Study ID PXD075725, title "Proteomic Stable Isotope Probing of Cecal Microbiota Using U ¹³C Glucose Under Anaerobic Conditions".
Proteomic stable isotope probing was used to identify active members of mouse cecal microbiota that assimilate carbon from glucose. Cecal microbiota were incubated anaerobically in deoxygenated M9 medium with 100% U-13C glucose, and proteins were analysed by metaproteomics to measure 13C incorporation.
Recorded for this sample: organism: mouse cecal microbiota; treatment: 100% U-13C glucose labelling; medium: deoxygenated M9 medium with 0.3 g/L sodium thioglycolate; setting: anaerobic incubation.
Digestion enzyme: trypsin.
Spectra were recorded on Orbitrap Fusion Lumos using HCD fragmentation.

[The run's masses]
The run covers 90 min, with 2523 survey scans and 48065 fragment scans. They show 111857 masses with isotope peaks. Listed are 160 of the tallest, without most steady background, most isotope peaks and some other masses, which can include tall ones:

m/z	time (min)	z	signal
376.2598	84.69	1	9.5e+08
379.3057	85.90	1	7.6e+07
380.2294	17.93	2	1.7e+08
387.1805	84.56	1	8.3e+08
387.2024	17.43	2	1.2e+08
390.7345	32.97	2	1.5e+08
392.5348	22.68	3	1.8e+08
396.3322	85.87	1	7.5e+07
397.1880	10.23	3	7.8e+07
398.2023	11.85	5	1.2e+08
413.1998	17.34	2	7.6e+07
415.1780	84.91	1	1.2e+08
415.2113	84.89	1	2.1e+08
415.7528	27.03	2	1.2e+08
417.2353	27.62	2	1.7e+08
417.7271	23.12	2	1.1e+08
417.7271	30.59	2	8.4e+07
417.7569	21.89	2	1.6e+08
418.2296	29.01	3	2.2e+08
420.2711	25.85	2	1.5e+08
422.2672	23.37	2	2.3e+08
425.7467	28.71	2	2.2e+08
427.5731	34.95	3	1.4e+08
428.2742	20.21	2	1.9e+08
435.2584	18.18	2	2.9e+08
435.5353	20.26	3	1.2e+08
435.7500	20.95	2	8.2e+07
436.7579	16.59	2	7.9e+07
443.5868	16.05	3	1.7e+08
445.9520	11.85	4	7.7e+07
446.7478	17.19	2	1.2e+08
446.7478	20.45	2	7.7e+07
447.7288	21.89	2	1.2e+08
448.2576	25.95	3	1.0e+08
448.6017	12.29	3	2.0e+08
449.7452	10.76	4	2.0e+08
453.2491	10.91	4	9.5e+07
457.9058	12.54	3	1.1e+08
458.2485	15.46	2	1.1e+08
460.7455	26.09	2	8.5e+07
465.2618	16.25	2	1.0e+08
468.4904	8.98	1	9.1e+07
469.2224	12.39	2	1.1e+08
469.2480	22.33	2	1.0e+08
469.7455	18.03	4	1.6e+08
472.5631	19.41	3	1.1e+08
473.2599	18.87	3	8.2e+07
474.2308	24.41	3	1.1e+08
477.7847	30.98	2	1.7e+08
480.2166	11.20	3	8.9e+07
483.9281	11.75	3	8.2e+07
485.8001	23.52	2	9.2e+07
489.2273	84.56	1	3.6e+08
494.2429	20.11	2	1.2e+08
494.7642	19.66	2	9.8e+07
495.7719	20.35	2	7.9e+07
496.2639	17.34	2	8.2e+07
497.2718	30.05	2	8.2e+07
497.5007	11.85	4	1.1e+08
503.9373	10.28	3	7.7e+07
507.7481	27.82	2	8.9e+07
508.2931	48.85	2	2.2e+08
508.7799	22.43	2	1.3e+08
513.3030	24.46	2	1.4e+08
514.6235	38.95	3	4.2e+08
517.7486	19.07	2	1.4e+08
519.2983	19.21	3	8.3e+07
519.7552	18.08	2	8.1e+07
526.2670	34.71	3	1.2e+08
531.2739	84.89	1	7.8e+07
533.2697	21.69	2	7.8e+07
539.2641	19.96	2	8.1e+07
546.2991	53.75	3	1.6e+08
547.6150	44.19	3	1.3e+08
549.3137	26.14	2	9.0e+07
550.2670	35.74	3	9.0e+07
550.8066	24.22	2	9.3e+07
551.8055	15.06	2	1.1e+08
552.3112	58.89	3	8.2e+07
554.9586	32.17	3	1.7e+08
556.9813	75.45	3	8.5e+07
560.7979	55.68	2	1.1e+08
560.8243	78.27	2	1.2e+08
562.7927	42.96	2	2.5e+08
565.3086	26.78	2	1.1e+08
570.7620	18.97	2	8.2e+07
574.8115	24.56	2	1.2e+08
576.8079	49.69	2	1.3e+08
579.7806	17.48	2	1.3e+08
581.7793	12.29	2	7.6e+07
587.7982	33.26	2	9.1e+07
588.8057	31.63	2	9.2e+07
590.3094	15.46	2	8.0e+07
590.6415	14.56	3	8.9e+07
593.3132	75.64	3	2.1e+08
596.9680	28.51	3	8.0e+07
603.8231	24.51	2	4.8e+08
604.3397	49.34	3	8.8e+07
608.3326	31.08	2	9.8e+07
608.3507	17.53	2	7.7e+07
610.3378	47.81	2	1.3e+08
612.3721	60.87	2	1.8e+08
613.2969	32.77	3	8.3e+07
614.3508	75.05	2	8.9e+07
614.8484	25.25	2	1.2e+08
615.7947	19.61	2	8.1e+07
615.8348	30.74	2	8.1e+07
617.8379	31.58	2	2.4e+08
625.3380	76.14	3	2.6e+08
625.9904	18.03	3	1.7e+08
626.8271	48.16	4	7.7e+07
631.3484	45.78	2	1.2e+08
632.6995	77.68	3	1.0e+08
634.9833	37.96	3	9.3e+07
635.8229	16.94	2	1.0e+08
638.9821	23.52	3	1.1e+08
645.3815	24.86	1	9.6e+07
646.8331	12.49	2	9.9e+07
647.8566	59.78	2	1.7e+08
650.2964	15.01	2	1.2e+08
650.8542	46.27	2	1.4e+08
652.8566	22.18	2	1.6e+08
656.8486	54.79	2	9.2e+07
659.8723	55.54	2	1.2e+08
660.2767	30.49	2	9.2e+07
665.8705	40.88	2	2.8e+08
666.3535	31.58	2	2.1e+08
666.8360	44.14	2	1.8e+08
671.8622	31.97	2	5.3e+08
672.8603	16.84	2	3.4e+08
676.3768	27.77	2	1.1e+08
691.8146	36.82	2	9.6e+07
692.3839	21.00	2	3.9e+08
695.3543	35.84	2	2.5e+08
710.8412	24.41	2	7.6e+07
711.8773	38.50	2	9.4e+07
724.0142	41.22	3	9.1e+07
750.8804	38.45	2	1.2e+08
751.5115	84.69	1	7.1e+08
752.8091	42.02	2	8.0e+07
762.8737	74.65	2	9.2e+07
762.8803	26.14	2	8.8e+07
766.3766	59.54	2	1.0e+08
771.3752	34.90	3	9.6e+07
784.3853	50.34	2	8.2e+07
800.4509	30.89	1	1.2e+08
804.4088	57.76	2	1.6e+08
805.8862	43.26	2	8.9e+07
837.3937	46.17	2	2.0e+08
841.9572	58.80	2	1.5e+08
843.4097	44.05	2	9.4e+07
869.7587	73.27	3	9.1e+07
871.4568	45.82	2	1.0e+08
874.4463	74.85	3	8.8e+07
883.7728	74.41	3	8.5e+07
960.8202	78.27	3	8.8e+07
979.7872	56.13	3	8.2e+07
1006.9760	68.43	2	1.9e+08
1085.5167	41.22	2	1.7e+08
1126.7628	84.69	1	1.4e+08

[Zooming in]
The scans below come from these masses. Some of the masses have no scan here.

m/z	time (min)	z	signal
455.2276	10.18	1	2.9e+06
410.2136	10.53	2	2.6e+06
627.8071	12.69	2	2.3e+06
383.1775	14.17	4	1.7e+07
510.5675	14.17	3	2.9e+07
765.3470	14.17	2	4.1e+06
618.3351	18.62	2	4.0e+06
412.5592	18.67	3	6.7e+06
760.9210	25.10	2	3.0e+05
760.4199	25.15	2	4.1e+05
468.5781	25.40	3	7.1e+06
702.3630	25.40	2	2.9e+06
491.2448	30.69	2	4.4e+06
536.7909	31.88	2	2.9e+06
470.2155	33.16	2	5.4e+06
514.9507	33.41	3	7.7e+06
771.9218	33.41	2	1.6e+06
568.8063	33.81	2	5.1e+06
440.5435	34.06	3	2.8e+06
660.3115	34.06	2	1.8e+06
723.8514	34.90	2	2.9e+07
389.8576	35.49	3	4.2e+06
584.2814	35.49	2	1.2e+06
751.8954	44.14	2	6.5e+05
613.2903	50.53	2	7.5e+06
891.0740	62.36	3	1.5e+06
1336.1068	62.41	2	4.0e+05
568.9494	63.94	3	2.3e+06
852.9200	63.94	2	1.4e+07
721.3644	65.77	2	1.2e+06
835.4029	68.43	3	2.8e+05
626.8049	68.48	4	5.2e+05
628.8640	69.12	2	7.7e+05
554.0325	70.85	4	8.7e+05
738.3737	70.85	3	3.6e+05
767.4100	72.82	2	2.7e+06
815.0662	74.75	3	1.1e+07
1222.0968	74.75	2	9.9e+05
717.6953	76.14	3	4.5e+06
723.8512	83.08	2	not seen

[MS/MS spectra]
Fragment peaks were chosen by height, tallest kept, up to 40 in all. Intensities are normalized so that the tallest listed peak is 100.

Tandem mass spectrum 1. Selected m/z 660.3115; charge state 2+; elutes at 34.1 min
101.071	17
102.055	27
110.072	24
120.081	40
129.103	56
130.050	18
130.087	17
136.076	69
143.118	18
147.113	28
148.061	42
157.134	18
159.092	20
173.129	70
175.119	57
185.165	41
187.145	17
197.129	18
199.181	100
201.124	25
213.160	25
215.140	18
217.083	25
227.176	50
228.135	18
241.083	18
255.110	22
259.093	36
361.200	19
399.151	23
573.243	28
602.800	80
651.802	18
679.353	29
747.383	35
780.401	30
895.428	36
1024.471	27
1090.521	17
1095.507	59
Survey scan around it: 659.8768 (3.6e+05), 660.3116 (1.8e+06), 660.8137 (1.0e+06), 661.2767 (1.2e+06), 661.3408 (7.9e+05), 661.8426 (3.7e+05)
Proposed peptides:
* DRWDMAEQLR [90%]
Explained peaks:
101.071	17	imm Q
102.055	27	imm E
110.072	24	?
120.081	40	?
129.103	56	?
130.050	18	?
130.087	17	?
136.076	69	?
143.118	18	?
147.113	28	?
148.061	42	?
157.134	18	?
159.092	20	imm W
173.129	70	?
175.119	57	y1
185.165	41	?
187.145	17	?
197.129	18	?
199.181	100	?
201.124	25	?
213.160	25	?
215.140	18	?
217.083	25	?
227.176	50	?
228.135	18	?
241.083	18	?
255.110	22	b2-NH3
259.093	36	?
361.200	19	?
399.151	23	?
573.243	28	b4
602.800	80	y9^2
651.802	18	precursor-NH3^2
679.353	29	?
747.383	35	y6
780.401	30	?
895.428	36	?
1024.471	27	?
1090.521	17	?
1095.507	59	?

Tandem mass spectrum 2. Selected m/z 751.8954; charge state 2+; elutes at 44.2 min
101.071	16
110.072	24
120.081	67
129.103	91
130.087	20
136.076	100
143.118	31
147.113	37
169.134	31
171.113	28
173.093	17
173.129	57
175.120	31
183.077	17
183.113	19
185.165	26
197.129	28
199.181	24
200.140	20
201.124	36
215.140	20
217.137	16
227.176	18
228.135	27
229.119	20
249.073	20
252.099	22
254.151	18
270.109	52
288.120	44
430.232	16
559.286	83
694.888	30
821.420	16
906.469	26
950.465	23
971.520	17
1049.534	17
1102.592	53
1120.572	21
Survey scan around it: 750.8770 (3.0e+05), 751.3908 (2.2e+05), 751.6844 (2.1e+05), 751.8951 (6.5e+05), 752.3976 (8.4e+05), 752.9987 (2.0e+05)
Proposed peptides:
* EASLPVTFVPNSNK [90%]
Explained peaks:
101.071	16	?
110.072	24	?
120.081	67	imm F
129.103	91	y1-H2O
130.087	20	y1-NH3
136.076	100	?
143.118	31	?
147.113	37	y1
169.134	31	?
171.113	28	?
173.093	17	a2
173.129	57	?
175.120	31	?
183.077	17	b2-H2O
183.113	19	?
185.165	26	?
197.129	28	?
199.181	24	?
200.140	20	?
201.124	36	?
215.140	20	?
217.137	16	?
227.176	18	?
228.135	27	?
229.119	20	?
249.073	20	?
252.099	22	?
254.151	18	?
270.109	52	b3-H2O
288.120	44	b3
430.232	16	?
559.286	83	y5
694.888	30	?
821.420	16	?
906.469	26	y8
950.465	23	?
971.520	17	?
1049.534	17	?
1102.592	53	y10
1120.572	21	?

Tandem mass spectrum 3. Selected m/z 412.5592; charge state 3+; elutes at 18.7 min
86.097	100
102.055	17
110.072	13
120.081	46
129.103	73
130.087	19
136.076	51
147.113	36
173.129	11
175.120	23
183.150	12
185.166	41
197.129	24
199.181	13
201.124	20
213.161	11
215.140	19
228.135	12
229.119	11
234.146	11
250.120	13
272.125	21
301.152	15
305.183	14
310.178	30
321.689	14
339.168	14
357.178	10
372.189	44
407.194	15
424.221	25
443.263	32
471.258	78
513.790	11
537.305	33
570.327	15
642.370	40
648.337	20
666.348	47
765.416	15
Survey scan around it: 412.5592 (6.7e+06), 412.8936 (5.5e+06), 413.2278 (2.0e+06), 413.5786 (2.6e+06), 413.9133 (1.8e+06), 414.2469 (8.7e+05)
Proposed peptides:
* KGDAVVELNYK [99%]
Explained peaks:
86.097	100	imm L/I
102.055	17	imm E
110.072	13	?
120.081	46	?
129.103	73	y1-H2O
130.087	19	y1-NH3
136.076	51	imm Y
147.113	36	y1
173.129	11	?
175.120	23	?
183.150	12	?
185.166	41	?
197.129	24	?
199.181	13	?
201.124	20	int. VE-CO
213.161	11	?
215.140	19	?
228.135	12	int. LN
229.119	11	int. VE
234.146	11	?
250.120	13	?
272.125	21	?
301.152	15	b3
305.183	14	?
310.178	30	y2
321.689	14	?
339.168	14	int. ELN-H2O
357.178	10	int. ELN
372.189	44	b4
407.194	15	y3-NH3
424.221	25	y3
443.263	32	a5
471.258	78	b5
513.790	11	?
537.305	33	y4
570.327	15	b6
642.370	40	?
648.337	20	y5-H2O
666.348	47	y5
765.416	15	y6

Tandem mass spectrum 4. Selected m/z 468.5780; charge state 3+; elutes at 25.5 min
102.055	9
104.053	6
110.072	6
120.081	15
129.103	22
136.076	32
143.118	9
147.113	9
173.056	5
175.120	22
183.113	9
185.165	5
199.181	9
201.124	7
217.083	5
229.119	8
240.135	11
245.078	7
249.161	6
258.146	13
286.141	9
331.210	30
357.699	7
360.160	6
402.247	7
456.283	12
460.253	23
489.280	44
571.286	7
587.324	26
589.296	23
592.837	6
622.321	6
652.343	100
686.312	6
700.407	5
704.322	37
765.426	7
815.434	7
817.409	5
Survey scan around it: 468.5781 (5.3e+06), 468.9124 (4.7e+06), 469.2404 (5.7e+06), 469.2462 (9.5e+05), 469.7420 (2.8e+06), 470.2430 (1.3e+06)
Proposed peptides:
* KVVEMLDEEGVR [99%]
Explained peaks:
102.055	9	imm E
104.053	6	imm M
110.072	6	?
120.081	15	?
129.103	22	?
136.076	32	?
143.118	9	?
147.113	9	?
173.056	5	?
175.120	22	y1
183.113	9	?
185.165	5	?
199.181	9	?
201.124	7	?
217.083	5	?
229.119	8	?
240.135	11	?
245.078	7	?
249.161	6	?
258.146	13	?
286.141	9	int. EGV
331.210	30	y3
357.699	7	?
360.160	6	int. VEM
402.247	7	?
456.283	12	b4
460.253	23	y4
489.280	44	?
571.286	7	y5-H2O
587.324	26	b5
589.296	23	y5
592.837	6	?
622.321	6	?
652.343	100	?
686.312	6	y6-H2O
700.407	5	b6
704.322	37	y6
765.426	7	?
815.434	7	b7
817.409	5	y7

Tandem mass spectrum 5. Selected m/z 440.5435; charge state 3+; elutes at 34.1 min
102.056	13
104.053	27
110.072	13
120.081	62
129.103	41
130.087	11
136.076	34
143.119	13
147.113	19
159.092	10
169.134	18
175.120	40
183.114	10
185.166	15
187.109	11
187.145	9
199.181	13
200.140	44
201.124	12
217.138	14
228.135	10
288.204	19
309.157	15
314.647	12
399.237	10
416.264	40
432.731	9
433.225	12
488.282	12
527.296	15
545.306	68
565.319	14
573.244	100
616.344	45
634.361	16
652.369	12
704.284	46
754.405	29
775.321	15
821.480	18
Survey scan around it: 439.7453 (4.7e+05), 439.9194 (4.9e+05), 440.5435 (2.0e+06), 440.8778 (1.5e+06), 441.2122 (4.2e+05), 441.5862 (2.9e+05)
Proposed peptides:
* DRWDMAEQLR [99%]
Explained peaks:
102.056	13	imm E
104.053	27	imm M
110.072	13	?
120.081	62	?
129.103	41	?
130.087	11	?
136.076	34	?
143.119	13	?
147.113	19	?
159.092	10	imm W
169.134	18	?
175.120	40	y1
183.114	10	?
185.166	15	?
187.109	11	?
187.145	9	?
199.181	13	?
200.140	44	?
201.124	12	?
217.138	14	?
228.135	10	?
288.204	19	y2
309.157	15	?
314.647	12	?
399.237	10	y3-NH3
416.264	40	y3
432.731	9	?
433.225	12	?
488.282	12	?
527.296	15	y4-H2O
545.306	68	y4
565.319	14	?
573.244	100	b4
616.344	45	y5
634.361	16	?
652.369	12	?
704.284	46	b5
754.405	29	?
775.321	15	b6
821.480	18	?

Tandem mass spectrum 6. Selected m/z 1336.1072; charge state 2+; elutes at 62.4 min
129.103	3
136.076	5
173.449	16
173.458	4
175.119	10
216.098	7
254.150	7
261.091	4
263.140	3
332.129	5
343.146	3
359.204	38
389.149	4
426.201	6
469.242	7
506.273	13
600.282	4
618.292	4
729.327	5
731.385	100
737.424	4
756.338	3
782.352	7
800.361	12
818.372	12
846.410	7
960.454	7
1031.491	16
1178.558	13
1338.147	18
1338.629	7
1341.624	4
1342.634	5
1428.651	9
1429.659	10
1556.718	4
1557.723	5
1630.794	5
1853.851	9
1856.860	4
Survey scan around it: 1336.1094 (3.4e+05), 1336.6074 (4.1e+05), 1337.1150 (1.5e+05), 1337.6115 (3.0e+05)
Proposed peptides:
* GTLSQMEAPEAQSYFANDPQFPSR [99%]
Explained peaks:
129.103	3	?
136.076	5	imm Y
173.449	16	?
173.458	4	?
175.119	10	y1
216.098	7	int. SQ
254.150	7	b3-H2O
261.091	4	int. ME
263.140	3	?
332.129	5	int. MEA
343.146	3	?
359.204	38	y3
389.149	4	int. QME
426.201	6	int. PEAQ
469.242	7	b5-H2O
506.273	13	y4
600.282	4	b6-H2O
618.292	4	b6
729.327	5	b7-H2O
731.385	100	y6
737.424	4	?
756.338	3	?
782.352	7	?
800.361	12	b8-H2O
818.372	12	b8
846.410	7	y7
960.454	7	y8
1031.491	16	y9
1178.558	13	y10
1338.147	18	?
1338.629	7	?
1341.624	4	y11
1342.634	5	y11 13C
1428.651	9	y12
1429.659	10	y12 13C
1556.718	4	y13
1557.723	5	y13 13C
1630.794	5	?
1853.851	9	y16
1856.860	4	?

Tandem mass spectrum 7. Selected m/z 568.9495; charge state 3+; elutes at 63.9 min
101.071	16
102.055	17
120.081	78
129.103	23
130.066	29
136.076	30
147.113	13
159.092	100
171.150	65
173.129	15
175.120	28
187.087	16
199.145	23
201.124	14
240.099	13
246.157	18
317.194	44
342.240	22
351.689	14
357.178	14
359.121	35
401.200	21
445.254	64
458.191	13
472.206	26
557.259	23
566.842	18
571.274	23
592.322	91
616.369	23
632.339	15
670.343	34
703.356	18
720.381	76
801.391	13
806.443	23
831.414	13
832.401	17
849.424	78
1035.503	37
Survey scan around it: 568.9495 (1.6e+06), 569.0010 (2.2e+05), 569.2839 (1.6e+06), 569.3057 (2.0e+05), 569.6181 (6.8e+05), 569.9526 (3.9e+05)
Proposed peptides:
* VVDDQLWEQFQAAR [99%]
Explained peaks:
101.071	16	imm Q
102.055	17	imm E
120.081	78	imm F
129.103	23	?
130.066	29	?
136.076	30	?
147.113	13	?
159.092	100	imm W
171.150	65	a2
173.129	15	?
175.120	28	y1
187.087	16	?
199.145	23	b2
201.124	14	?
240.099	13	?
246.157	18	y2
317.194	44	y3
342.240	22	?
351.689	14	?
357.178	14	int. DQL
359.121	35	int. DDQ
401.200	21	?
445.254	64	y4
458.191	13	int. VDDQ
472.206	26	int. DDQL
557.259	23	b5
566.842	18	?
571.274	23	?
592.322	91	y5
616.369	23	?
632.339	15	?
670.343	34	b6
703.356	18	y6-NH3
720.381	76	y6
801.391	13	?
806.443	23	?
831.414	13	y7-H2O
832.401	17	y7-NH3
849.424	78	y7
1035.503	37	y8

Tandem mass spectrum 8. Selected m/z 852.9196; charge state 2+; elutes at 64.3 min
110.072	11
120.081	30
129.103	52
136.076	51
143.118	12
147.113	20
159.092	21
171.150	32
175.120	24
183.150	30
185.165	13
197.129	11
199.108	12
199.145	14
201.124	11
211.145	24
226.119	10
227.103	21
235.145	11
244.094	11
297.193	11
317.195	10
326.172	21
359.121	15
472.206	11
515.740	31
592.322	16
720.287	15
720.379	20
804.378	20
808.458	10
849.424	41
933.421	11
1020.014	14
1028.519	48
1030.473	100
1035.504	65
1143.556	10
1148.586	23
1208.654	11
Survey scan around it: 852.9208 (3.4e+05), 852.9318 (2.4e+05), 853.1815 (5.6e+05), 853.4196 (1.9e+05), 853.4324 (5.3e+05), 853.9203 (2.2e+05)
The same neutral mass as scan 7, at another charge and at about the same time. The peaks in common include that scan's b2, y1, y3, y5, y6, y7 and y8.
Proposed peptides:
* VVDDQLWEQFQAAR [99%]
Explained peaks:
110.072	11	?
120.081	30	imm F
129.103	52	?
136.076	51	?
143.118	12	?
147.113	20	?
159.092	21	imm W
171.150	32	a2
175.120	24	y1
183.150	30	?
185.165	13	?
197.129	11	?
199.108	12	?
199.145	14	b2
201.124	11	?
211.145	24	?
226.119	10	?
227.103	21	?
235.145	11	?
244.094	11	?
297.193	11	?
317.195	10	y3
326.172	21	?
359.121	15	int. DDQ
472.206	11	int. DDQL
515.740	31	?
592.322	16	y5
720.287	15	?
720.379	20	y6
804.378	20	?
808.458	10	?
849.424	41	y7
933.421	11	?
1020.014	14	?
1028.519	48	?
1030.473	100	?
1035.504	65	y8
1143.556	10	?
1148.586	23	y9
1208.654	11	?

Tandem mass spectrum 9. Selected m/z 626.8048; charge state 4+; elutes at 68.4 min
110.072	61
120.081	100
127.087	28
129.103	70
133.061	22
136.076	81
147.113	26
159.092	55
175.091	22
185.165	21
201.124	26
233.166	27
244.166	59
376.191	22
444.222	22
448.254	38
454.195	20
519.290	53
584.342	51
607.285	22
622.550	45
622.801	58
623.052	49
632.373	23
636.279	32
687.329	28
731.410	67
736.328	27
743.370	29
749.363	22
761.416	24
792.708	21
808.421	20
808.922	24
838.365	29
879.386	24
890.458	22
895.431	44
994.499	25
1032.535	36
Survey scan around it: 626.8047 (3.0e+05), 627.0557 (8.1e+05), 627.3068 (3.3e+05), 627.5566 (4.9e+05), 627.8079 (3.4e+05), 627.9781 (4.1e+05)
Proposed peptides:
* KDQIEHFFDNVHVWNIYGDK [90%]
Explained peaks:
110.072	61	imm H
120.081	100	imm F
127.087	28	?
129.103	70	y1-H2O
133.061	22	?
136.076	81	imm Y
147.113	26	y1
159.092	55	imm W
175.091	22	?
185.165	21	?
201.124	26	?
233.166	27	?
244.166	59	?
376.191	22	b6^2
444.222	22	?
448.254	38	?
454.195	20	?
519.290	53	?
584.342	51	?
607.285	22	?
622.550	45	precursor-NH3^4
622.801	58	precursor-NH3^4 13C
623.052	49	precursor-NH3^4 13C2
632.373	23	?
636.279	32	?
687.329	28	b11^2
731.410	67	?
736.328	27	?
743.370	29	?
749.363	22	?
761.416	24	?
792.708	21	y19^3
808.421	20	?
808.922	24	?
838.365	29	?
879.386	24	?
890.458	22	?
895.431	44	y7
994.499	25	y8
1032.535	36	?

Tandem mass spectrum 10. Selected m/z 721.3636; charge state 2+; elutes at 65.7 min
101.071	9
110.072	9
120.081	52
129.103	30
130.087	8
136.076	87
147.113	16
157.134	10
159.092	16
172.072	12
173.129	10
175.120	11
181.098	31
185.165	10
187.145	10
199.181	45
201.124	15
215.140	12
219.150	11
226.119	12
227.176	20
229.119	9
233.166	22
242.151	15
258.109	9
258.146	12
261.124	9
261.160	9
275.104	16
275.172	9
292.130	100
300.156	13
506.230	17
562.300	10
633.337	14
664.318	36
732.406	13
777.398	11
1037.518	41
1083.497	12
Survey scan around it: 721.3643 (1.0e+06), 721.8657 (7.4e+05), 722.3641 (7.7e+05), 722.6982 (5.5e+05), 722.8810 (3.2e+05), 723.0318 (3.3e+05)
Proposed peptides:
* YQIPYLPMSMAK [90%]
Explained peaks:
101.071	9	imm Q
110.072	9	?
120.081	52	?
129.103	30	y1-H2O
130.087	8	y1-NH3
136.076	87	imm Y
147.113	16	y1
157.134	10	?
159.092	16	?
172.072	12	?
173.129	10	?
175.120	11	?
181.098	31	?
185.165	10	?
187.145	10	?
199.181	45	?
201.124	15	y2-NH3
215.140	12	?
219.150	11	?
226.119	12	?
227.176	20	?
229.119	9	?
233.166	22	?
242.151	15	int. QI
258.109	9	?
258.146	12	?
261.124	9	int. PY
261.160	9	?
275.104	16	b2-NH3
275.172	9	?
292.130	100	b2
300.156	13	?
506.230	17	?
562.300	10	?
633.337	14	?
664.318	36	y6
732.406	13	?
777.398	11	y7
1037.518	41	y9
1083.497	12	?

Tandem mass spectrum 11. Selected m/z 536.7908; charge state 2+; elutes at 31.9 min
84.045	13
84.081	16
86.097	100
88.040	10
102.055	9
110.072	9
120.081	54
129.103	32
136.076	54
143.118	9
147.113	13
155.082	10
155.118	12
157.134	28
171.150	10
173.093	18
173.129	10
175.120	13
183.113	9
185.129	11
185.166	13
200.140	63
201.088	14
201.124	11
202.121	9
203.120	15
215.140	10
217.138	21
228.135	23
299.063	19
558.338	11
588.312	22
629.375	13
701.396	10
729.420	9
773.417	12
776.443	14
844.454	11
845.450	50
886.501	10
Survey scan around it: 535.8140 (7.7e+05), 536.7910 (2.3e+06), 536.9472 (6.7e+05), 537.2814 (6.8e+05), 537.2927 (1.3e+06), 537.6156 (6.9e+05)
Proposed peptides:
* NLGSIADLNR [90%]
Explained peaks:
84.045	13	?
84.081	16	?
86.097	100	imm L/I
88.040	10	imm D
102.055	9	?
110.072	9	?
120.081	54	?
129.103	32	?
136.076	54	?
143.118	9	?
147.113	13	?
155.082	10	?
155.118	12	?
157.134	28	?
171.150	10	?
173.093	18	?
173.129	10	?
175.120	13	y1
183.113	9	?
185.129	11	?
185.166	13	?
200.140	63	a2
201.088	14	?
201.124	11	?
202.121	9	?
203.120	15	?
215.140	10	?
217.138	21	?
228.135	23	b2
299.063	19	?
558.338	11	?
588.312	22	y5
629.375	13	?
701.396	10	y6
729.420	9	?
773.417	12	?
776.443	14	?
844.454	11	?
845.450	50	y8
886.501	10	?

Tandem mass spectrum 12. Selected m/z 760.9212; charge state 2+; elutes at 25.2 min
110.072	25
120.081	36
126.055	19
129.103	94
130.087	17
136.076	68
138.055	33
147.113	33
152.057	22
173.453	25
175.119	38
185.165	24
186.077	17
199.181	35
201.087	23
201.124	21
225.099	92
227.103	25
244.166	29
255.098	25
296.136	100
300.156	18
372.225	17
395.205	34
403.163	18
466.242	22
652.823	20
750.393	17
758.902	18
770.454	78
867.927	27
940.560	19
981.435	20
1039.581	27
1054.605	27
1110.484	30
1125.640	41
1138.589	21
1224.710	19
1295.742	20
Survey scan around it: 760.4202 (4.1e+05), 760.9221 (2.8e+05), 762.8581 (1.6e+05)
Proposed peptides:
* SHAVANGIPVVSVNR with an M+1 precursor [99%]
Explained peaks:
110.072	25	imm H
120.081	36	?
126.055	19	?
129.103	94	?
130.087	17	?
136.076	68	?
138.055	33	?
147.113	33	?
152.057	22	?
173.453	25	?
175.119	38	y1
185.165	24	?
186.077	17	?
199.181	35	?
201.087	23	?
201.124	21	?
225.099	92	b2
227.103	25	?
244.166	29	?
255.098	25	?
296.136	100	b3
300.156	18	?
372.225	17	?
395.205	34	b4
403.163	18	?
466.242	22	b5
652.823	20	?
750.393	17	b8
758.902	18	?
770.454	78	y7
867.927	27	?
940.560	19	y9
981.435	20	?
1039.581	27	?
1054.605	27	y10
1110.484	30	?
1125.640	41	y11
1138.589	21	?
1224.710	19	y12
1295.742	20	y13

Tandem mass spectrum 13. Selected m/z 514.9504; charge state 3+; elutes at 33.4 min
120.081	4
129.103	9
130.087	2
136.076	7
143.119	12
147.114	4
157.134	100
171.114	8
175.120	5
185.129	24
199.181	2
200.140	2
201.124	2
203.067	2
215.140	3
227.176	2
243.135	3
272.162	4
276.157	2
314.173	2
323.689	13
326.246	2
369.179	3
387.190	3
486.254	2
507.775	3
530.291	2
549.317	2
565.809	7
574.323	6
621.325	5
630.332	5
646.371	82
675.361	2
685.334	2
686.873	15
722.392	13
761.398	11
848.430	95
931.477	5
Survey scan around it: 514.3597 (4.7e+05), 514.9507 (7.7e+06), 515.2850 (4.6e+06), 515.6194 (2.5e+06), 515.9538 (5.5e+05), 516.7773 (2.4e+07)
Proposed peptides:
* VALEAKDEIGQLEK [99%]
Explained peaks:
120.081	4	?
129.103	9	y1-H2O
130.087	2	y1-NH3
136.076	7	?
143.119	12	a2
147.114	4	y1
157.134	100	?
171.114	8	b2
175.120	5	?
185.129	24	?
199.181	2	?
200.140	2	?
201.124	2	?
203.067	2	?
215.140	3	?
227.176	2	?
243.135	3	?
272.162	4	?
276.157	2	y2
314.173	2	?
323.689	13	?
326.246	2	?
369.179	3	?
387.190	3	?
486.254	2	?
507.775	3	?
530.291	2	y9^2
549.317	2	?
565.809	7	y10^2
574.323	6	y5
621.325	5	y11-H2O^2
630.332	5	y11^2
646.371	82	?
675.361	2	?
685.334	2	?
686.873	15	y12^2
722.392	13	y13^2
761.398	11	?
848.430	95	?
931.477	5	y8

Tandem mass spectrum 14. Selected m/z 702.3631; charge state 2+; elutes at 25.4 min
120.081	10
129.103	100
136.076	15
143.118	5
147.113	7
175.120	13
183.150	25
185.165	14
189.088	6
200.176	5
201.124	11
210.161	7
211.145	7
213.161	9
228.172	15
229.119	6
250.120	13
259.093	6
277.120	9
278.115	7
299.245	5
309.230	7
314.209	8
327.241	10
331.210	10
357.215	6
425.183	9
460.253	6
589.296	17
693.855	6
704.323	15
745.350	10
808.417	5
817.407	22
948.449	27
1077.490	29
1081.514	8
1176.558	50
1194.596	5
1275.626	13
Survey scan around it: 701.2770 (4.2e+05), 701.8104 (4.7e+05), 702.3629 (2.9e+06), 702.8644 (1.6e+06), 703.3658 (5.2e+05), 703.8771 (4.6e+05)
The same neutral mass as scan 4, at another charge and at about the same time. Shared peaks include that scan's y1, y3, y4, y5, y6 and y7.
Proposed peptides:
* KVVEMLDEEGVR [99%]
Explained peaks:
120.081	10	?
129.103	100	?
136.076	15	?
143.118	5	?
147.113	7	?
175.120	13	y1
183.150	25	?
185.165	14	?
189.088	6	?
200.176	5	a2
201.124	11	int. VE-CO
210.161	7	b2-H2O
211.145	7	b2-NH3
213.161	9	?
228.172	15	b2
229.119	6	int. VE
250.120	13	?
259.093	6	int. EE
277.120	9	?
278.115	7	?
299.245	5	a3
309.230	7	b3-H2O
314.209	8	?
327.241	10	b3
331.210	10	y3
357.215	6	?
425.183	9	?
460.253	6	y4
589.296	17	y5
693.855	6	precursor-NH3^2
704.323	15	y6
745.350	10	?
808.417	5	?
817.407	22	y7
948.449	27	y8
1077.490	29	y9
1081.514	8	?
1176.558	50	y10
1194.596	5	?
1275.626	13	y11

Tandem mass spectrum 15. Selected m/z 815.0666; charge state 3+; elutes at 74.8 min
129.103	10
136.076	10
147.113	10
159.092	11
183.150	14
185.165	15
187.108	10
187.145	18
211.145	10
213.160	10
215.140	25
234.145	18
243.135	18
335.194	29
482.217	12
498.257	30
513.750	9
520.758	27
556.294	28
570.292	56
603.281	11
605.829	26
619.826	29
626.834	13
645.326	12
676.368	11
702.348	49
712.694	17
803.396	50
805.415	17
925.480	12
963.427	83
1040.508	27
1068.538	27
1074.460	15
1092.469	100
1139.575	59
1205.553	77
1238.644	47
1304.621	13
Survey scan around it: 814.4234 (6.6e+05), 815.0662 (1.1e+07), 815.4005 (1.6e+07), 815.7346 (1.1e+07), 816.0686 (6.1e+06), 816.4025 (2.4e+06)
Proposed peptides:
* LPWGEKDVDVVLEC(+57.02)TGFYTSK [99%]
Explained peaks:
129.103	10	y1-H2O
136.076	10	imm Y
147.113	10	y1
159.092	11	?
183.150	14	a2
185.165	15	int. VL-CO
187.108	10	?
187.145	18	?
211.145	10	b2
213.160	10	int. VL
215.140	25	int. LE-CO
234.145	18	y2
243.135	18	int. LE
335.194	29	y3
482.217	12	y8^2
498.257	30	y4
513.750	9	?
520.758	27	b9^2
556.294	28	?
570.292	56	b10^2
603.281	11	y10^2
605.829	26	?
619.826	29	b11^2
626.834	13	?
645.326	12	y5
676.368	11	b12^2
702.348	49	y6
712.694	17	?
803.396	50	y7
805.415	17	?
925.480	12	b8
963.427	83	y8
1040.508	27	b9
1068.538	27	?
1074.460	15	y9-H2O
1092.469	100	y9
1139.575	59	b10
1205.553	77	y10
1238.644	47	b11
1304.621	13	y11

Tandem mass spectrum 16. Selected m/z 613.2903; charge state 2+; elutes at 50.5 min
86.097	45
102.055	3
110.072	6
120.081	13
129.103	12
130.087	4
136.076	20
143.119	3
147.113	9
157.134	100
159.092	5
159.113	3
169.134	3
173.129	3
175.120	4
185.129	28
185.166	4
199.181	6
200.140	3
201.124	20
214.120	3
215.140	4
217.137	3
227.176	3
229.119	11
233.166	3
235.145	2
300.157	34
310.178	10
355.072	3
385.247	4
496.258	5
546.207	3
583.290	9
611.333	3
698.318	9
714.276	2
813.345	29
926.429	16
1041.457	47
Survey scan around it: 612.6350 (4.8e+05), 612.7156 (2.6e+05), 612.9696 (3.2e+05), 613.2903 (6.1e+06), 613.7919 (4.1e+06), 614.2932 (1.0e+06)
Proposed peptides:
* ALDIDDSWYK [99%]
Explained peaks:
86.097	45	imm L/I
102.055	3	?
110.072	6	?
120.081	13	?
129.103	12	y1-H2O
130.087	4	y1-NH3
136.076	20	imm Y
143.119	3	?
147.113	9	y1
157.134	100	a2
159.092	5	imm W
159.113	3	?
169.134	3	?
173.129	3	?
175.120	4	?
185.129	28	b2
185.166	4	?
199.181	6	?
200.140	3	?
201.124	20	int. LD-CO
214.120	3	?
215.140	4	?
217.137	3	?
227.176	3	?
229.119	11	int. LD
233.166	3	?
235.145	2	?
300.157	34	b3
310.178	10	y2
355.072	3	?
385.247	4	?
496.258	5	y3
546.207	3	?
583.290	9	y4
611.333	3	?
698.318	9	y5
714.276	2	?
813.345	29	y6
926.429	16	y7
1041.457	47	y8

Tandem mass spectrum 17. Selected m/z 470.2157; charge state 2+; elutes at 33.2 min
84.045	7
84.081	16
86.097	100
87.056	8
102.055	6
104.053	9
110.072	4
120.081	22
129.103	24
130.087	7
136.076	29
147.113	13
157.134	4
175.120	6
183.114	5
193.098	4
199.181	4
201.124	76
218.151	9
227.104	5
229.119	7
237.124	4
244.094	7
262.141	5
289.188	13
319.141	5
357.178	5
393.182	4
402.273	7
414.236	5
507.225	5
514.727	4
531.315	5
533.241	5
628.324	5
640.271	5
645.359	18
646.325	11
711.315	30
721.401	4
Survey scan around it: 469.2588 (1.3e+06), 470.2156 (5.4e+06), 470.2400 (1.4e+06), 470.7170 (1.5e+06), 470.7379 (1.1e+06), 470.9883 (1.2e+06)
Proposed peptides:
* DLGFNMDK [99%]
Explained peaks:
84.045	7	?
84.081	16	imm K-NH3
86.097	100	imm L/I
87.056	8	imm N
102.055	6	?
104.053	9	imm M
110.072	4	?
120.081	22	imm F
129.103	24	y1-H2O
130.087	7	y1-NH3
136.076	29	?
147.113	13	y1
157.134	4	?
175.120	6	?
183.114	5	?
193.098	4	?
199.181	4	?
201.124	76	a2
218.151	9	?
227.104	5	?
229.119	7	b2
237.124	4	?
244.094	7	?
262.141	5	y2
289.188	13	?
319.141	5	int. GFN
357.178	5	?
393.182	4	y3
402.273	7	?
414.236	5	?
507.225	5	y4
514.727	4	?
531.315	5	?
533.241	5	?
628.324	5	?
640.271	5	?
645.359	18	?
646.325	11	?
711.315	30	y6
721.401	4	?

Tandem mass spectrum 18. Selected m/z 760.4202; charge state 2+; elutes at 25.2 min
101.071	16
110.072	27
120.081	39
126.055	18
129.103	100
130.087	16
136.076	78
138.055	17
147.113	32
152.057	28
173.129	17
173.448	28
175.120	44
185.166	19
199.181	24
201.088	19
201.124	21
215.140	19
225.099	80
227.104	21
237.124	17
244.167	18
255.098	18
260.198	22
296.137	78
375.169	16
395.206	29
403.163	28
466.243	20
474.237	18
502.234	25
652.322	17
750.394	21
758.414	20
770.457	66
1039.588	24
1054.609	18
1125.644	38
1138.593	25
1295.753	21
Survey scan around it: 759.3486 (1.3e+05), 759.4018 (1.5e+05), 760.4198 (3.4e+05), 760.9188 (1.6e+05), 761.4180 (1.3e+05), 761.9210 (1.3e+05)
Proposed peptides:
* SHAVANGIPVVSVNR [90%]
Explained peaks:
101.071	16	?
110.072	27	imm H
120.081	39	?
126.055	18	?
129.103	100	?
130.087	16	?
136.076	78	?
138.055	17	?
147.113	32	?
152.057	28	?
173.129	17	?
173.448	28	?
175.120	44	y1
185.166	19	?
199.181	24	?
201.088	19	?
201.124	21	?
215.140	19	?
225.099	80	b2
227.104	21	?
237.124	17	?
244.167	18	?
255.098	18	?
260.198	22	?
296.137	78	b3
375.169	16	?
395.206	29	b4
403.163	28	?
466.243	20	b5
474.237	18	?
502.234	25	?
652.322	17	?
750.394	21	b8
758.414	20	?
770.457	66	y7
1039.588	24	?
1054.609	18	y10
1125.644	38	y11
1138.593	25	?
1295.753	21	y13

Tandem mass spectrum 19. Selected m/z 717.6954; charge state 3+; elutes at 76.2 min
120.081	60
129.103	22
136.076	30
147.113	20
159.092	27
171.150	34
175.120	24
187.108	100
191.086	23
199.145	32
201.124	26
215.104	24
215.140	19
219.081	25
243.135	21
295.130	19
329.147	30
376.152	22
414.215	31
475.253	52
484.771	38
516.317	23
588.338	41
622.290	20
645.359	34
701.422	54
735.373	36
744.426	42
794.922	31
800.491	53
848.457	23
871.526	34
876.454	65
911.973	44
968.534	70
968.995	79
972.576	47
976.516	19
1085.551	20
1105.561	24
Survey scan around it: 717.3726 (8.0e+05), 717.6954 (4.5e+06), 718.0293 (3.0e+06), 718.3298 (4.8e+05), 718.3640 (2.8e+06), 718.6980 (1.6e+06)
Proposed peptides:
* DVNAYTRPEDFVVEIIDR [90%]
Explained peaks:
120.081	60	imm F
129.103	22	?
136.076	30	imm Y
147.113	20	?
159.092	27	?
171.150	34	int. VV-CO
175.120	24	y1
187.108	100	a2
191.086	23	?
199.145	32	int. VV
201.124	26	?
215.104	24	b2
215.140	19	int. EI-CO
219.081	25	?
243.135	21	int. EI
295.130	19	?
329.147	30	b3
376.152	22	?
414.215	31	?
475.253	52	int. FVVE
484.771	38	?
516.317	23	y4
588.338	41	?
622.290	20	?
645.359	34	y5
701.422	54	?
735.373	36	?
744.426	42	y6
794.922	31	y13^2
800.491	53	?
848.457	23	?
871.526	34	?
876.454	65	y14^2
911.973	44	y15^2
968.534	70	?
968.995	79	y16^2
972.576	47	?
976.516	19	?
1085.551	20	?
1105.561	24	?

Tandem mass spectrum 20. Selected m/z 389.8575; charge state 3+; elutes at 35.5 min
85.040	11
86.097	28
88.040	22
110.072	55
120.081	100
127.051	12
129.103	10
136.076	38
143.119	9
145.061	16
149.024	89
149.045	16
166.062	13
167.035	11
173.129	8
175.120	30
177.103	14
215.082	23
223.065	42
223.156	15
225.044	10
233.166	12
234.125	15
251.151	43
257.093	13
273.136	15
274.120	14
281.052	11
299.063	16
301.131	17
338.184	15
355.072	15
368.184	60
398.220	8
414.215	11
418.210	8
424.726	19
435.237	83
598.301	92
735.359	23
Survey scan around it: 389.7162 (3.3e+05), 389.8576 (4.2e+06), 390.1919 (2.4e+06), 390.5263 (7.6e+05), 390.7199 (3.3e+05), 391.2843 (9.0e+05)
Proposed peptides:
* DGFLHYPYR [99%]
Explained peaks:
85.040	11	?
86.097	28	imm L/I
88.040	22	a1
110.072	55	imm H
120.081	100	imm F
127.051	12	?
129.103	10	?
136.076	38	imm Y
143.119	9	?
145.061	16	a2
149.024	89	?
149.045	16	?
166.062	13	?
167.035	11	?
173.129	8	?
175.120	30	y1
177.103	14	?
215.082	23	?
223.065	42	?
223.156	15	int. LH-CO
225.044	10	?
233.166	12	?
234.125	15	?
251.151	43	int. LH
257.093	13	?
273.136	15	int. HY-CO
274.120	14	?
281.052	11	?
299.063	16	?
301.131	17	int. HY
338.184	15	y2
355.072	15	?
368.184	60	y5^2
398.220	8	int. FLH
414.215	11	int. LHY
418.210	8	y3-NH3
424.726	19	y6^2
435.237	83	y3
598.301	92	y4
735.359	23	y5

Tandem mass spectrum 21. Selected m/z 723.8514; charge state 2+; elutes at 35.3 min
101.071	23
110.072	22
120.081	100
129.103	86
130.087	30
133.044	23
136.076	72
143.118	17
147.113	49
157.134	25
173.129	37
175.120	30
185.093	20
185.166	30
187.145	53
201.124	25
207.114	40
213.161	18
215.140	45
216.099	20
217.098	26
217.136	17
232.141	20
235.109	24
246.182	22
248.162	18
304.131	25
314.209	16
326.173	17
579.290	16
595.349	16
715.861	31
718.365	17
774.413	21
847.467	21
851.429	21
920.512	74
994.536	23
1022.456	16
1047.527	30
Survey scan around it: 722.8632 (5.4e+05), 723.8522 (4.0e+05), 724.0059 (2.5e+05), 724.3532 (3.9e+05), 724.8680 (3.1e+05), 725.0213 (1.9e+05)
Proposed peptides:
* DGVQTEVDEVEVK [80%]
Explained peaks:
101.071	23	imm Q
110.072	22	?
120.081	100	?
129.103	86	y1-H2O
130.087	30	y1-NH3
133.044	23	?
136.076	72	?
143.118	17	?
147.113	49	y1
157.134	25	?
173.129	37	?
175.120	30	?
185.093	20	?
185.166	30	?
187.145	53	?
201.124	25	?
207.114	40	?
213.161	18	?
215.140	45	?
216.099	20	?
217.098	26	?
217.136	17	?
232.141	20	?
235.109	24	?
246.182	22	y2
248.162	18	?
304.131	25	?
314.209	16	?
326.173	17	?
579.290	16	y10-H2O^2
595.349	16	?
715.861	31	?
718.365	17	y6
774.413	21	?
847.467	21	?
851.429	21	?
920.512	74	?
994.536	23	?
1022.456	16	?
1047.527	30	y9

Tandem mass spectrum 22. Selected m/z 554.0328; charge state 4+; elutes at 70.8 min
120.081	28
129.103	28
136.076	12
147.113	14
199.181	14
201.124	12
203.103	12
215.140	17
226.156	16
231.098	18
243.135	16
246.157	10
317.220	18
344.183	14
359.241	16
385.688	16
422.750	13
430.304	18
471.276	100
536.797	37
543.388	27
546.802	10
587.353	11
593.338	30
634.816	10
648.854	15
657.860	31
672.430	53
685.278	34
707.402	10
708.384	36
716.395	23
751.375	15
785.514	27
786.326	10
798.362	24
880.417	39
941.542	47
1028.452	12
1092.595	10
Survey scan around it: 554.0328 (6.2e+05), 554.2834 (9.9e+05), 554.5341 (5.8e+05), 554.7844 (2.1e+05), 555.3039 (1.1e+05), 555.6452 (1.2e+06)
Proposed peptides:
* GPHMFDITELMPKEEVIAR [99%]
Explained peaks:
120.081	28	imm F
129.103	28	?
136.076	12	?
147.113	14	?
199.181	14	?
201.124	12	?
203.103	12	int. TE-CO
215.140	17	int. IT
226.156	16	int. PK
231.098	18	int. TE
243.135	16	int. EL
246.157	10	y2
317.220	18	?
344.183	14	int. ITE
359.241	16	y3
385.688	16	?
422.750	13	y7^2
430.304	18	?
471.276	100	y8^2
536.797	37	y9^2
543.388	27	?
546.802	10	?
587.353	11	y5
593.338	30	y10^2
634.816	10	?
648.854	15	y11-H2O^2
657.860	31	y11^2
672.430	53	?
685.278	34	b6
707.402	10	?
708.384	36	y12^2
716.395	23	y6
751.375	15	?
785.514	27	?
786.326	10	?
798.362	24	b7
880.417	39	?
941.542	47	y8
1028.452	12	b9
1092.595	10	?

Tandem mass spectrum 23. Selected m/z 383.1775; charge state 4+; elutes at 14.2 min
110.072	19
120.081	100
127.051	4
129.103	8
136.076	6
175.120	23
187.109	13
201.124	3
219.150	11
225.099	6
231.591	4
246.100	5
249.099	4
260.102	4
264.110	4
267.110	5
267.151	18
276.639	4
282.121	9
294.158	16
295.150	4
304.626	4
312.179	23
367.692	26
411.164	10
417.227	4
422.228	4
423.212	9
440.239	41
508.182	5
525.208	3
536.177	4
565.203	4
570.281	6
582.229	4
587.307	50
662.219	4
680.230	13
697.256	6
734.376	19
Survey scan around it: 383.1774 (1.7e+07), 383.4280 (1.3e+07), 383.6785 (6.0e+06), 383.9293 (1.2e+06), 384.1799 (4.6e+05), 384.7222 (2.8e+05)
Proposed peptides:
* GSHENGDVFFQHR [99%]
Explained peaks:
110.072	19	imm H
120.081	100	imm F
127.051	4	b2-H2O
129.103	8	?
136.076	6	?
175.120	23	y1
187.109	13	?
201.124	3	?
219.150	11	?
225.099	6	int. SH
231.591	4	?
246.100	5	?
249.099	4	int. HE-H2O
260.102	4	?
264.110	4	b3-H2O
267.110	5	int. HE
267.151	18	?
276.639	4	?
282.121	9	b3
294.158	16	y4^2
295.150	4	y2-NH3
304.626	4	?
312.179	23	y2
367.692	26	y5^2
411.164	10	b4
417.227	4	y6^2
422.228	4	y3-H2O
423.212	9	y3-NH3
440.239	41	y3
508.182	5	b5-NH3
525.208	3	b5
536.177	4	?
565.203	4	b6-NH3
570.281	6	y4-NH3
582.229	4	b6
587.307	50	y4
662.219	4	?
680.230	13	b7-NH3
697.256	6	b7
734.376	19	y5

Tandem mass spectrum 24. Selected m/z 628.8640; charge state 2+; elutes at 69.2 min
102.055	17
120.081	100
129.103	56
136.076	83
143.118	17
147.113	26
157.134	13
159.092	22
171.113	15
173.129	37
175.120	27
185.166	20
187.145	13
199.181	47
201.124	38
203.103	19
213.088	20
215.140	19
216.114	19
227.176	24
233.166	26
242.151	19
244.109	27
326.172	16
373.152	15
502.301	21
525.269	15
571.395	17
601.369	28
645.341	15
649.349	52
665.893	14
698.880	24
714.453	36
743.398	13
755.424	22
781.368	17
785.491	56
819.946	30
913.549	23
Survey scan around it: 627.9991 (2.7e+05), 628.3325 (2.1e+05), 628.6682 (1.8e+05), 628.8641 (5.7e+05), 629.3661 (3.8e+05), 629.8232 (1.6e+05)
Proposed peptides:
* ETLQALVDIVR [99%]
Explained peaks:
102.055	17	a1
120.081	100	?
129.103	56	?
136.076	83	?
143.118	17	?
147.113	26	?
157.134	13	?
159.092	22	?
171.113	15	?
173.129	37	?
175.120	27	y1
185.166	20	?
187.145	13	?
199.181	47	?
201.124	38	?
203.103	19	a2
213.088	20	b2-H2O
215.140	19	?
216.114	19	?
227.176	24	?
233.166	26	?
242.151	19	?
244.109	27	?
326.172	16	b3-H2O
373.152	15	?
502.301	21	y4
525.269	15	b5-H2O
571.395	17	?
601.369	28	y5
645.341	15	?
649.349	52	?
665.893	14	?
698.880	24	?
714.453	36	y6
743.398	13	?
755.424	22	?
781.368	17	?
785.491	56	y7
819.946	30	?
913.549	23	y8

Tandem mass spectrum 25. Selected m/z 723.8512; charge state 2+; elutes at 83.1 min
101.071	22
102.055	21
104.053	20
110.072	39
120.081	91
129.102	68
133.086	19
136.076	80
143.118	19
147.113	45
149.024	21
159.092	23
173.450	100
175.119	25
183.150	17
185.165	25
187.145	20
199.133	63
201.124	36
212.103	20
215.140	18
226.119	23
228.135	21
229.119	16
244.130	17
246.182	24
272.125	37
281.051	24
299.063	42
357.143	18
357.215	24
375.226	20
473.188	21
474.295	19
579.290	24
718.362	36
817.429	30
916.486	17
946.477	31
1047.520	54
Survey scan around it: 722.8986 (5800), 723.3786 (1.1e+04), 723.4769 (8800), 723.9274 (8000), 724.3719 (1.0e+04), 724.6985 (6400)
Proposed peptides:
* DGVQTEVDEVEVK [99%]
Explained peaks:
101.071	22	imm Q
102.055	21	imm E
104.053	20	?
110.072	39	?
120.081	91	?
129.102	68	y1-H2O
133.086	19	?
136.076	80	?
143.118	19	?
147.113	45	y1
149.024	21	?
159.092	23	?
173.450	100	?
175.119	25	?
183.150	17	?
185.165	25	?
187.145	20	?
199.133	63	?
201.124	36	?
212.103	20	?
215.140	18	?
226.119	23	?
228.135	21	?
229.119	16	?
244.130	17	a3
246.182	24	y2
272.125	37	b3
281.051	24	?
299.063	42	?
357.143	18	?
357.215	24	y3-H2O
375.226	20	y3
473.188	21	int. EVDE
474.295	19	y4
579.290	24	y10-H2O^2
718.362	36	y6
817.429	30	y7
916.486	17	?
946.477	31	y8
1047.520	54	y9

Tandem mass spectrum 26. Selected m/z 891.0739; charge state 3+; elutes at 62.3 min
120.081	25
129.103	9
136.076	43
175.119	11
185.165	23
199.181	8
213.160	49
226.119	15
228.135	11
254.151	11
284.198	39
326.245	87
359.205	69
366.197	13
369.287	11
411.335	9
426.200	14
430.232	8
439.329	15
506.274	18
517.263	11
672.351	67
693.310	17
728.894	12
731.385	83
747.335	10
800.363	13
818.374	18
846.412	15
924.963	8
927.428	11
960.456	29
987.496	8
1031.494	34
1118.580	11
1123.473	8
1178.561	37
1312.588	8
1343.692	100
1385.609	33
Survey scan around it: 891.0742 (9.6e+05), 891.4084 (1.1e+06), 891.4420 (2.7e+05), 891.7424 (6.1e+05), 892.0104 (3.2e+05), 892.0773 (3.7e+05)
Same neutral mass as scan 6, at another charge and at about the same time. Shared peaks include that scan's y1, y3, y4, y6, y7, y8, y9 and y10.
Proposed peptides:
* GTLSQMEAPEAQSYFANDPQFPSR [90%]
Explained peaks:
120.081	25	imm F
129.103	9	?
136.076	43	imm Y
175.119	11	y1
185.165	23	?
199.181	8	?
213.160	49	?
226.119	15	int. PQ
228.135	11	?
254.151	11	b3-H2O
284.198	39	?
326.245	87	?
359.205	69	y3
366.197	13	y6^2
369.287	11	?
411.335	9	?
426.200	14	int. PEAQ
430.232	8	int. TLSQ
439.329	15	?
506.274	18	y4
517.263	11	?
672.351	67	?
693.310	17	?
728.894	12	?
731.385	83	y6
747.335	10	b7
800.363	13	b8-H2O
818.374	18	b8
846.412	15	y7
924.963	8	?
927.428	11	y16^2
960.456	29	y8
987.496	8	?
1031.494	34	y9
1118.580	11	?
1123.473	8	?
1178.561	37	y10
1312.588	8	b13-H2O
1343.692	100	?
1385.609	33	?

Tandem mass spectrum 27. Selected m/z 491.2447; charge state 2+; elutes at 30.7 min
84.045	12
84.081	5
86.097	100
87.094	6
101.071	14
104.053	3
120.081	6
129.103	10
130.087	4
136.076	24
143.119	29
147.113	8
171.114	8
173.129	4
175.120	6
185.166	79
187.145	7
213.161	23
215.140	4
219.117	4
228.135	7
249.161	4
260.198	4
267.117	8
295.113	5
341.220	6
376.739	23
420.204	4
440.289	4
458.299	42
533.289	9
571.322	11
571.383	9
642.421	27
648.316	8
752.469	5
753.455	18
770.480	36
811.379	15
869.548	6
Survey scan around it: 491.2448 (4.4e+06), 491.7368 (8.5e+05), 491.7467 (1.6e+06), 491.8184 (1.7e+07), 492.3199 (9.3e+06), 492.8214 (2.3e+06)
Proposed peptides:
* AVYDLMNR [99%]
Explained peaks:
84.045	12	?
84.081	5	?
86.097	100	imm L/I
87.094	6	?
101.071	14	?
104.053	3	imm M
120.081	6	?
129.103	10	?
130.087	4	?
136.076	24	imm Y
143.119	29	a2
147.113	8	?
171.114	8	b2
173.129	4	?
175.120	6	y1
185.166	79	?
187.145	7	?
213.161	23	?
215.140	4	?
219.117	4	?
228.135	7	?
249.161	4	?
260.198	4	?
267.117	8	?
295.113	5	?
341.220	6	?
376.739	23	?
420.204	4	y3
440.289	4	?
458.299	42	?
533.289	9	y4
571.322	11	?
571.383	9	?
642.421	27	?
648.316	8	y5
752.469	5	?
753.455	18	?
770.480	36	?
811.379	15	y6
869.548	6	?
Probable co-eluting peptide: IVQALPTIK [z=2] - y1 147.113, b2 213.161, y2 260.198, b3 341.220, y4 458.299, y5 571.383, y6 642.421, y7 770.480, y8 869.548

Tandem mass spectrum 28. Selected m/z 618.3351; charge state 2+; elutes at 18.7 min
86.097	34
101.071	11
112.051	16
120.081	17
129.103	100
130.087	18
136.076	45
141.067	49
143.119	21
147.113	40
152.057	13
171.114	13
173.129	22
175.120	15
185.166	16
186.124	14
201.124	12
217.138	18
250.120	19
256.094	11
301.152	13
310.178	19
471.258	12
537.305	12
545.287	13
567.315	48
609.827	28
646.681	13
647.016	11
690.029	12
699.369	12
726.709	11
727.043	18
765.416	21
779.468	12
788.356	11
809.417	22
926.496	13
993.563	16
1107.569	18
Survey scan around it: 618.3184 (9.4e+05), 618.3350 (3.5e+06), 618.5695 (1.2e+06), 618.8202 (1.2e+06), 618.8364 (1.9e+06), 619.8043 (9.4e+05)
Same neutral mass as scan 3, at another charge and at about the same time. Recurring here: scan 3's b3, b5, y1, y2, y4 and y6.
Proposed peptides:
* KGDAVVELNYK [99%]
Explained peaks:
86.097	34	imm L/I
101.071	11	?
112.051	16	?
120.081	17	?
129.103	100	y1-H2O
130.087	18	y1-NH3
136.076	45	imm Y
141.067	49	?
143.119	21	?
147.113	40	y1
152.057	13	?
171.114	13	?
173.129	22	?
175.120	15	?
185.166	16	?
186.124	14	b2
201.124	12	?
217.138	18	?
250.120	19	?
256.094	11	?
301.152	13	b3
310.178	19	y2
471.258	12	b5
537.305	12	y4
545.287	13	b10^2
567.315	48	?
609.827	28	precursor-NH3^2
646.681	13	?
647.016	11	?
690.029	12	?
699.369	12	b7
726.709	11	?
727.043	18	?
765.416	21	y6
779.468	12	?
788.356	11	?
809.417	22	?
926.496	13	b9
993.563	16	?
1107.569	18	y10

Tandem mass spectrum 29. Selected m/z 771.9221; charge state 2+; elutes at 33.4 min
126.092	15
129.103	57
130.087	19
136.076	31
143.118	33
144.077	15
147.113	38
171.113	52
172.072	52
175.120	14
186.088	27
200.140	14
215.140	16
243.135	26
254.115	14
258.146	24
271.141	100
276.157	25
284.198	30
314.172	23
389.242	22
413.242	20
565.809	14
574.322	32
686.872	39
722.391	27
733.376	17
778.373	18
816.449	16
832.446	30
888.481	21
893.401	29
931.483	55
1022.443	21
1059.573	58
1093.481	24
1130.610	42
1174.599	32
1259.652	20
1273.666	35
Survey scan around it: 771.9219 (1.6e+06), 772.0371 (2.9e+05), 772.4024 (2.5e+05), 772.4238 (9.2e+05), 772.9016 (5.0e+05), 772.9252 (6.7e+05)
The same neutral mass as scan 13, at another charge and at about the same time. Shared peaks include that scan's b2, y1, y2, y5, y8, y10^2, y12^2 and y13^2.
Proposed peptides:
* VALEAKDEIGQLEK [99%]
Explained peaks:
126.092	15	?
129.103	57	y1-H2O
130.087	19	y1-NH3
136.076	31	?
143.118	33	a2
144.077	15	?
147.113	38	y1
171.113	52	b2
172.072	52	?
175.120	14	?
186.088	27	int. GQ
200.140	14	int. AK
215.140	16	int. LE-CO
243.135	26	int. LE
254.115	14	?
258.146	24	y2-H2O
271.141	100	?
276.157	25	y2
284.198	30	b3
314.172	23	int. ALE
389.242	22	y3
413.242	20	b4
565.809	14	y10^2
574.322	32	y5
686.872	39	y12^2
722.391	27	y13^2
733.376	17	?
778.373	18	?
816.449	16	y7
832.446	30	?
888.481	21	?
893.401	29	?
931.483	55	y8
1022.443	21	?
1059.573	58	y9
1093.481	24	?
1130.610	42	y10
1174.599	32	?
1259.652	20	y11
1273.666	35	?

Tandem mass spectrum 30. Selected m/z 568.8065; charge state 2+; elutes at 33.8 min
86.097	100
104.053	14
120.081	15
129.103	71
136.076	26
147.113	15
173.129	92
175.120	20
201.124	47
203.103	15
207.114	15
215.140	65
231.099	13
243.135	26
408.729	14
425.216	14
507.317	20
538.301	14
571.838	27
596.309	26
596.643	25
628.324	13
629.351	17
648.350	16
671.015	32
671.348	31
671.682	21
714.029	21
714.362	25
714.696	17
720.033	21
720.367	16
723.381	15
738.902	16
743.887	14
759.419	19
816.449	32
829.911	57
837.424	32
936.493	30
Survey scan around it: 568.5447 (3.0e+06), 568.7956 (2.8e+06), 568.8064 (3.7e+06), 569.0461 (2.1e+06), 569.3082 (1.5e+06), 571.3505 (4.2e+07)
Proposed peptides:
* SIVNNALSYR [99%]
Explained peaks:
86.097	100	imm L/I
104.053	14	?
120.081	15	?
129.103	71	?
136.076	26	imm Y
147.113	15	?
173.129	92	a2
175.120	20	y1
201.124	47	b2
203.103	15	?
207.114	15	?
215.140	65	?
231.099	13	?
243.135	26	?
408.729	14	?
425.216	14	y3
507.317	20	?
538.301	14	y4
571.838	27	?
596.309	26	?
596.643	25	?
628.324	13	?
629.351	17	?
648.350	16	?
671.015	32	?
671.348	31	?
671.682	21	?
714.029	21	?
714.362	25	?
714.696	17	?
720.033	21	?
720.367	16	?
723.381	15	y6
738.902	16	?
743.887	14	?
759.419	19	?
816.449	32	?
829.911	57	?
837.424	32	y7
936.493	30	y8

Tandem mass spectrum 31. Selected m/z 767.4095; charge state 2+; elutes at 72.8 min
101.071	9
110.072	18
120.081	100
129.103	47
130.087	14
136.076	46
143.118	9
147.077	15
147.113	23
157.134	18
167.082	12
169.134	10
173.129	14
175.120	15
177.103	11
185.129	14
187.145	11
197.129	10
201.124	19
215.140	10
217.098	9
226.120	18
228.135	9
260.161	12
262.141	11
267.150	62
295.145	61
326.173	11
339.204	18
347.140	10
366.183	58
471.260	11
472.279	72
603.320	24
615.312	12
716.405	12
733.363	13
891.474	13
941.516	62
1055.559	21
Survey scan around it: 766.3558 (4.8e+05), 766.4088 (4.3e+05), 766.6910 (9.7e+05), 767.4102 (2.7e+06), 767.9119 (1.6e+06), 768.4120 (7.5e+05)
Proposed peptides:
* FFALNPQIMPLDK [99%]
Explained peaks:
101.071	9	imm Q
110.072	18	?
120.081	100	imm F
129.103	47	y1-H2O
130.087	14	y1-NH3
136.076	46	?
143.118	9	?
147.077	15	?
147.113	23	y1
157.134	18	int. AL-CO
167.082	12	?
169.134	10	?
173.129	14	?
175.120	15	?
177.103	11	?
185.129	14	int. AL
187.145	11	?
197.129	10	?
201.124	19	?
215.140	10	?
217.098	9	?
226.120	18	int. PQ
228.135	9	int. LN
260.161	12	?
262.141	11	y2
267.150	62	a2
295.145	61	b2
326.173	11	int. PLD
339.204	18	int. PQI
347.140	10	?
366.183	58	b3
471.260	11	y8^2
472.279	72	y4
603.320	24	y5
615.312	12	?
716.405	12	y6
733.363	13	?
891.474	13	?
941.516	62	y8
1055.559	21	y9

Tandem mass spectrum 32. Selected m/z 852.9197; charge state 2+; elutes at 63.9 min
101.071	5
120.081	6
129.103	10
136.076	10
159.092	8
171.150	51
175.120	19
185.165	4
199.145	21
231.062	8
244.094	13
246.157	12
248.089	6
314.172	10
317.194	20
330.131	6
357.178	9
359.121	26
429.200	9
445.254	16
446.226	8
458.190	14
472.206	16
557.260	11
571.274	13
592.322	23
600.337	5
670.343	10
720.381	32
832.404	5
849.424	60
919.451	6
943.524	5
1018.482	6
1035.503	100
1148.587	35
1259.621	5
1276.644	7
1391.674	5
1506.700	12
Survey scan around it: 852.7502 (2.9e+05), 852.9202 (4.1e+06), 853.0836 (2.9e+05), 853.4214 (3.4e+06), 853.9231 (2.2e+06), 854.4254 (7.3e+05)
Same precursor as scan 8 and at about the same time. The peaks in common include scan 8's b2, y1, y3, y5, y6, y7, y8 and y9.
Proposed peptides:
* VVDDQLWEQFQAAR [99%]
Explained peaks:
101.071	5	imm Q
120.081	6	imm F
129.103	10	?
136.076	10	?
159.092	8	imm W
171.150	51	a2
175.120	19	y1
185.165	4	?
199.145	21	b2
231.062	8	int. DD
244.094	13	int. DQ
246.157	12	y2
248.089	6	?
314.172	10	b3
317.194	20	y3
330.131	6	int. VDD
357.178	9	int. DQL
359.121	26	int. DDQ
429.200	9	b4
445.254	16	y4
446.226	8	?
458.190	14	int. VDDQ
472.206	16	int. DDQL
557.260	11	b5
571.274	13	?
592.322	23	y5
600.337	5	?
670.343	10	b6
720.381	32	y6
832.404	5	y7-NH3
849.424	60	y7
919.451	6	?
943.524	5	?
1018.482	6	y8-NH3
1035.503	100	y8
1148.587	35	y9
1259.621	5	y10-NH3
1276.644	7	y10
1391.674	5	y11
1506.700	12	y12

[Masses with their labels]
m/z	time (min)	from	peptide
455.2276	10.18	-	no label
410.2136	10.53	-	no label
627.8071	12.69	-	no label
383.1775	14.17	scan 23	GSHENGDVFFQHR
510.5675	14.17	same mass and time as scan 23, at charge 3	GSHENGDVFFQHR
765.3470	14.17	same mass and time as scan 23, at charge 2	GSHENGDVFFQHR
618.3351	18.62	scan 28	KGDAVVELNYK
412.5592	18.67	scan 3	KGDAVVELNYK
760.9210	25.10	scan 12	SHAVANGIPVVSVNR with an M+1 precursor
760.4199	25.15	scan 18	SHAVANGIPVVSVNR
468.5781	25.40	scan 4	KVVEMLDEEGVR
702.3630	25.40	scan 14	KVVEMLDEEGVR
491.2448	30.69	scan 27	AVYDLMNR
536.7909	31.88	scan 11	NLGSIADLNR
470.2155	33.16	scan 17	DLGFNMDK
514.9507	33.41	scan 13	VALEAKDEIGQLEK
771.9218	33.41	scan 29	VALEAKDEIGQLEK
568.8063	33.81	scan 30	SIVNNALSYR
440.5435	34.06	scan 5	DRWDMAEQLR
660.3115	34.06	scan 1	DRWDMAEQLR
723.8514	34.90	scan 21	DGVQTEVDEVEVK (uncertain)
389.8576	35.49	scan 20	DGFLHYPYR
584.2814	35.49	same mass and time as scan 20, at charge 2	DGFLHYPYR
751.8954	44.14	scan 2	EASLPVTFVPNSNK
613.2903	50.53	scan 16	ALDIDDSWYK
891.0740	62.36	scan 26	GTLSQMEAPEAQSYFANDPQFPSR
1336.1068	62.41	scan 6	GTLSQMEAPEAQSYFANDPQFPSR
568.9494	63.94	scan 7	VVDDQLWEQFQAAR
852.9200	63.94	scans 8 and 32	VVDDQLWEQFQAAR
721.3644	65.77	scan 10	YQIPYLPMSMAK
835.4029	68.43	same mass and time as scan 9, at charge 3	KDQIEHFFDNVHVWNIYGDK
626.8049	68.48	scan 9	KDQIEHFFDNVHVWNIYGDK
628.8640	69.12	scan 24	ETLQALVDIVR
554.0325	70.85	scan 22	GPHMFDITELMPKEEVIAR
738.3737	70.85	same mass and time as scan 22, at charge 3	GPHMFDITELMPKEEVIAR
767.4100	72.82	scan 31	FFALNPQIMPLDK
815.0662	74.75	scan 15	LPWGEKDVDVVLEC(+57.02)TGFYTSK
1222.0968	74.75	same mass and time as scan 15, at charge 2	LPWGEKDVDVVLEC(+57.02)TGFYTSK
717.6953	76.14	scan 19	DVNAYTRPEDFVVEIIDR
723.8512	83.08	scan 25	DGVQTEVDEVEVK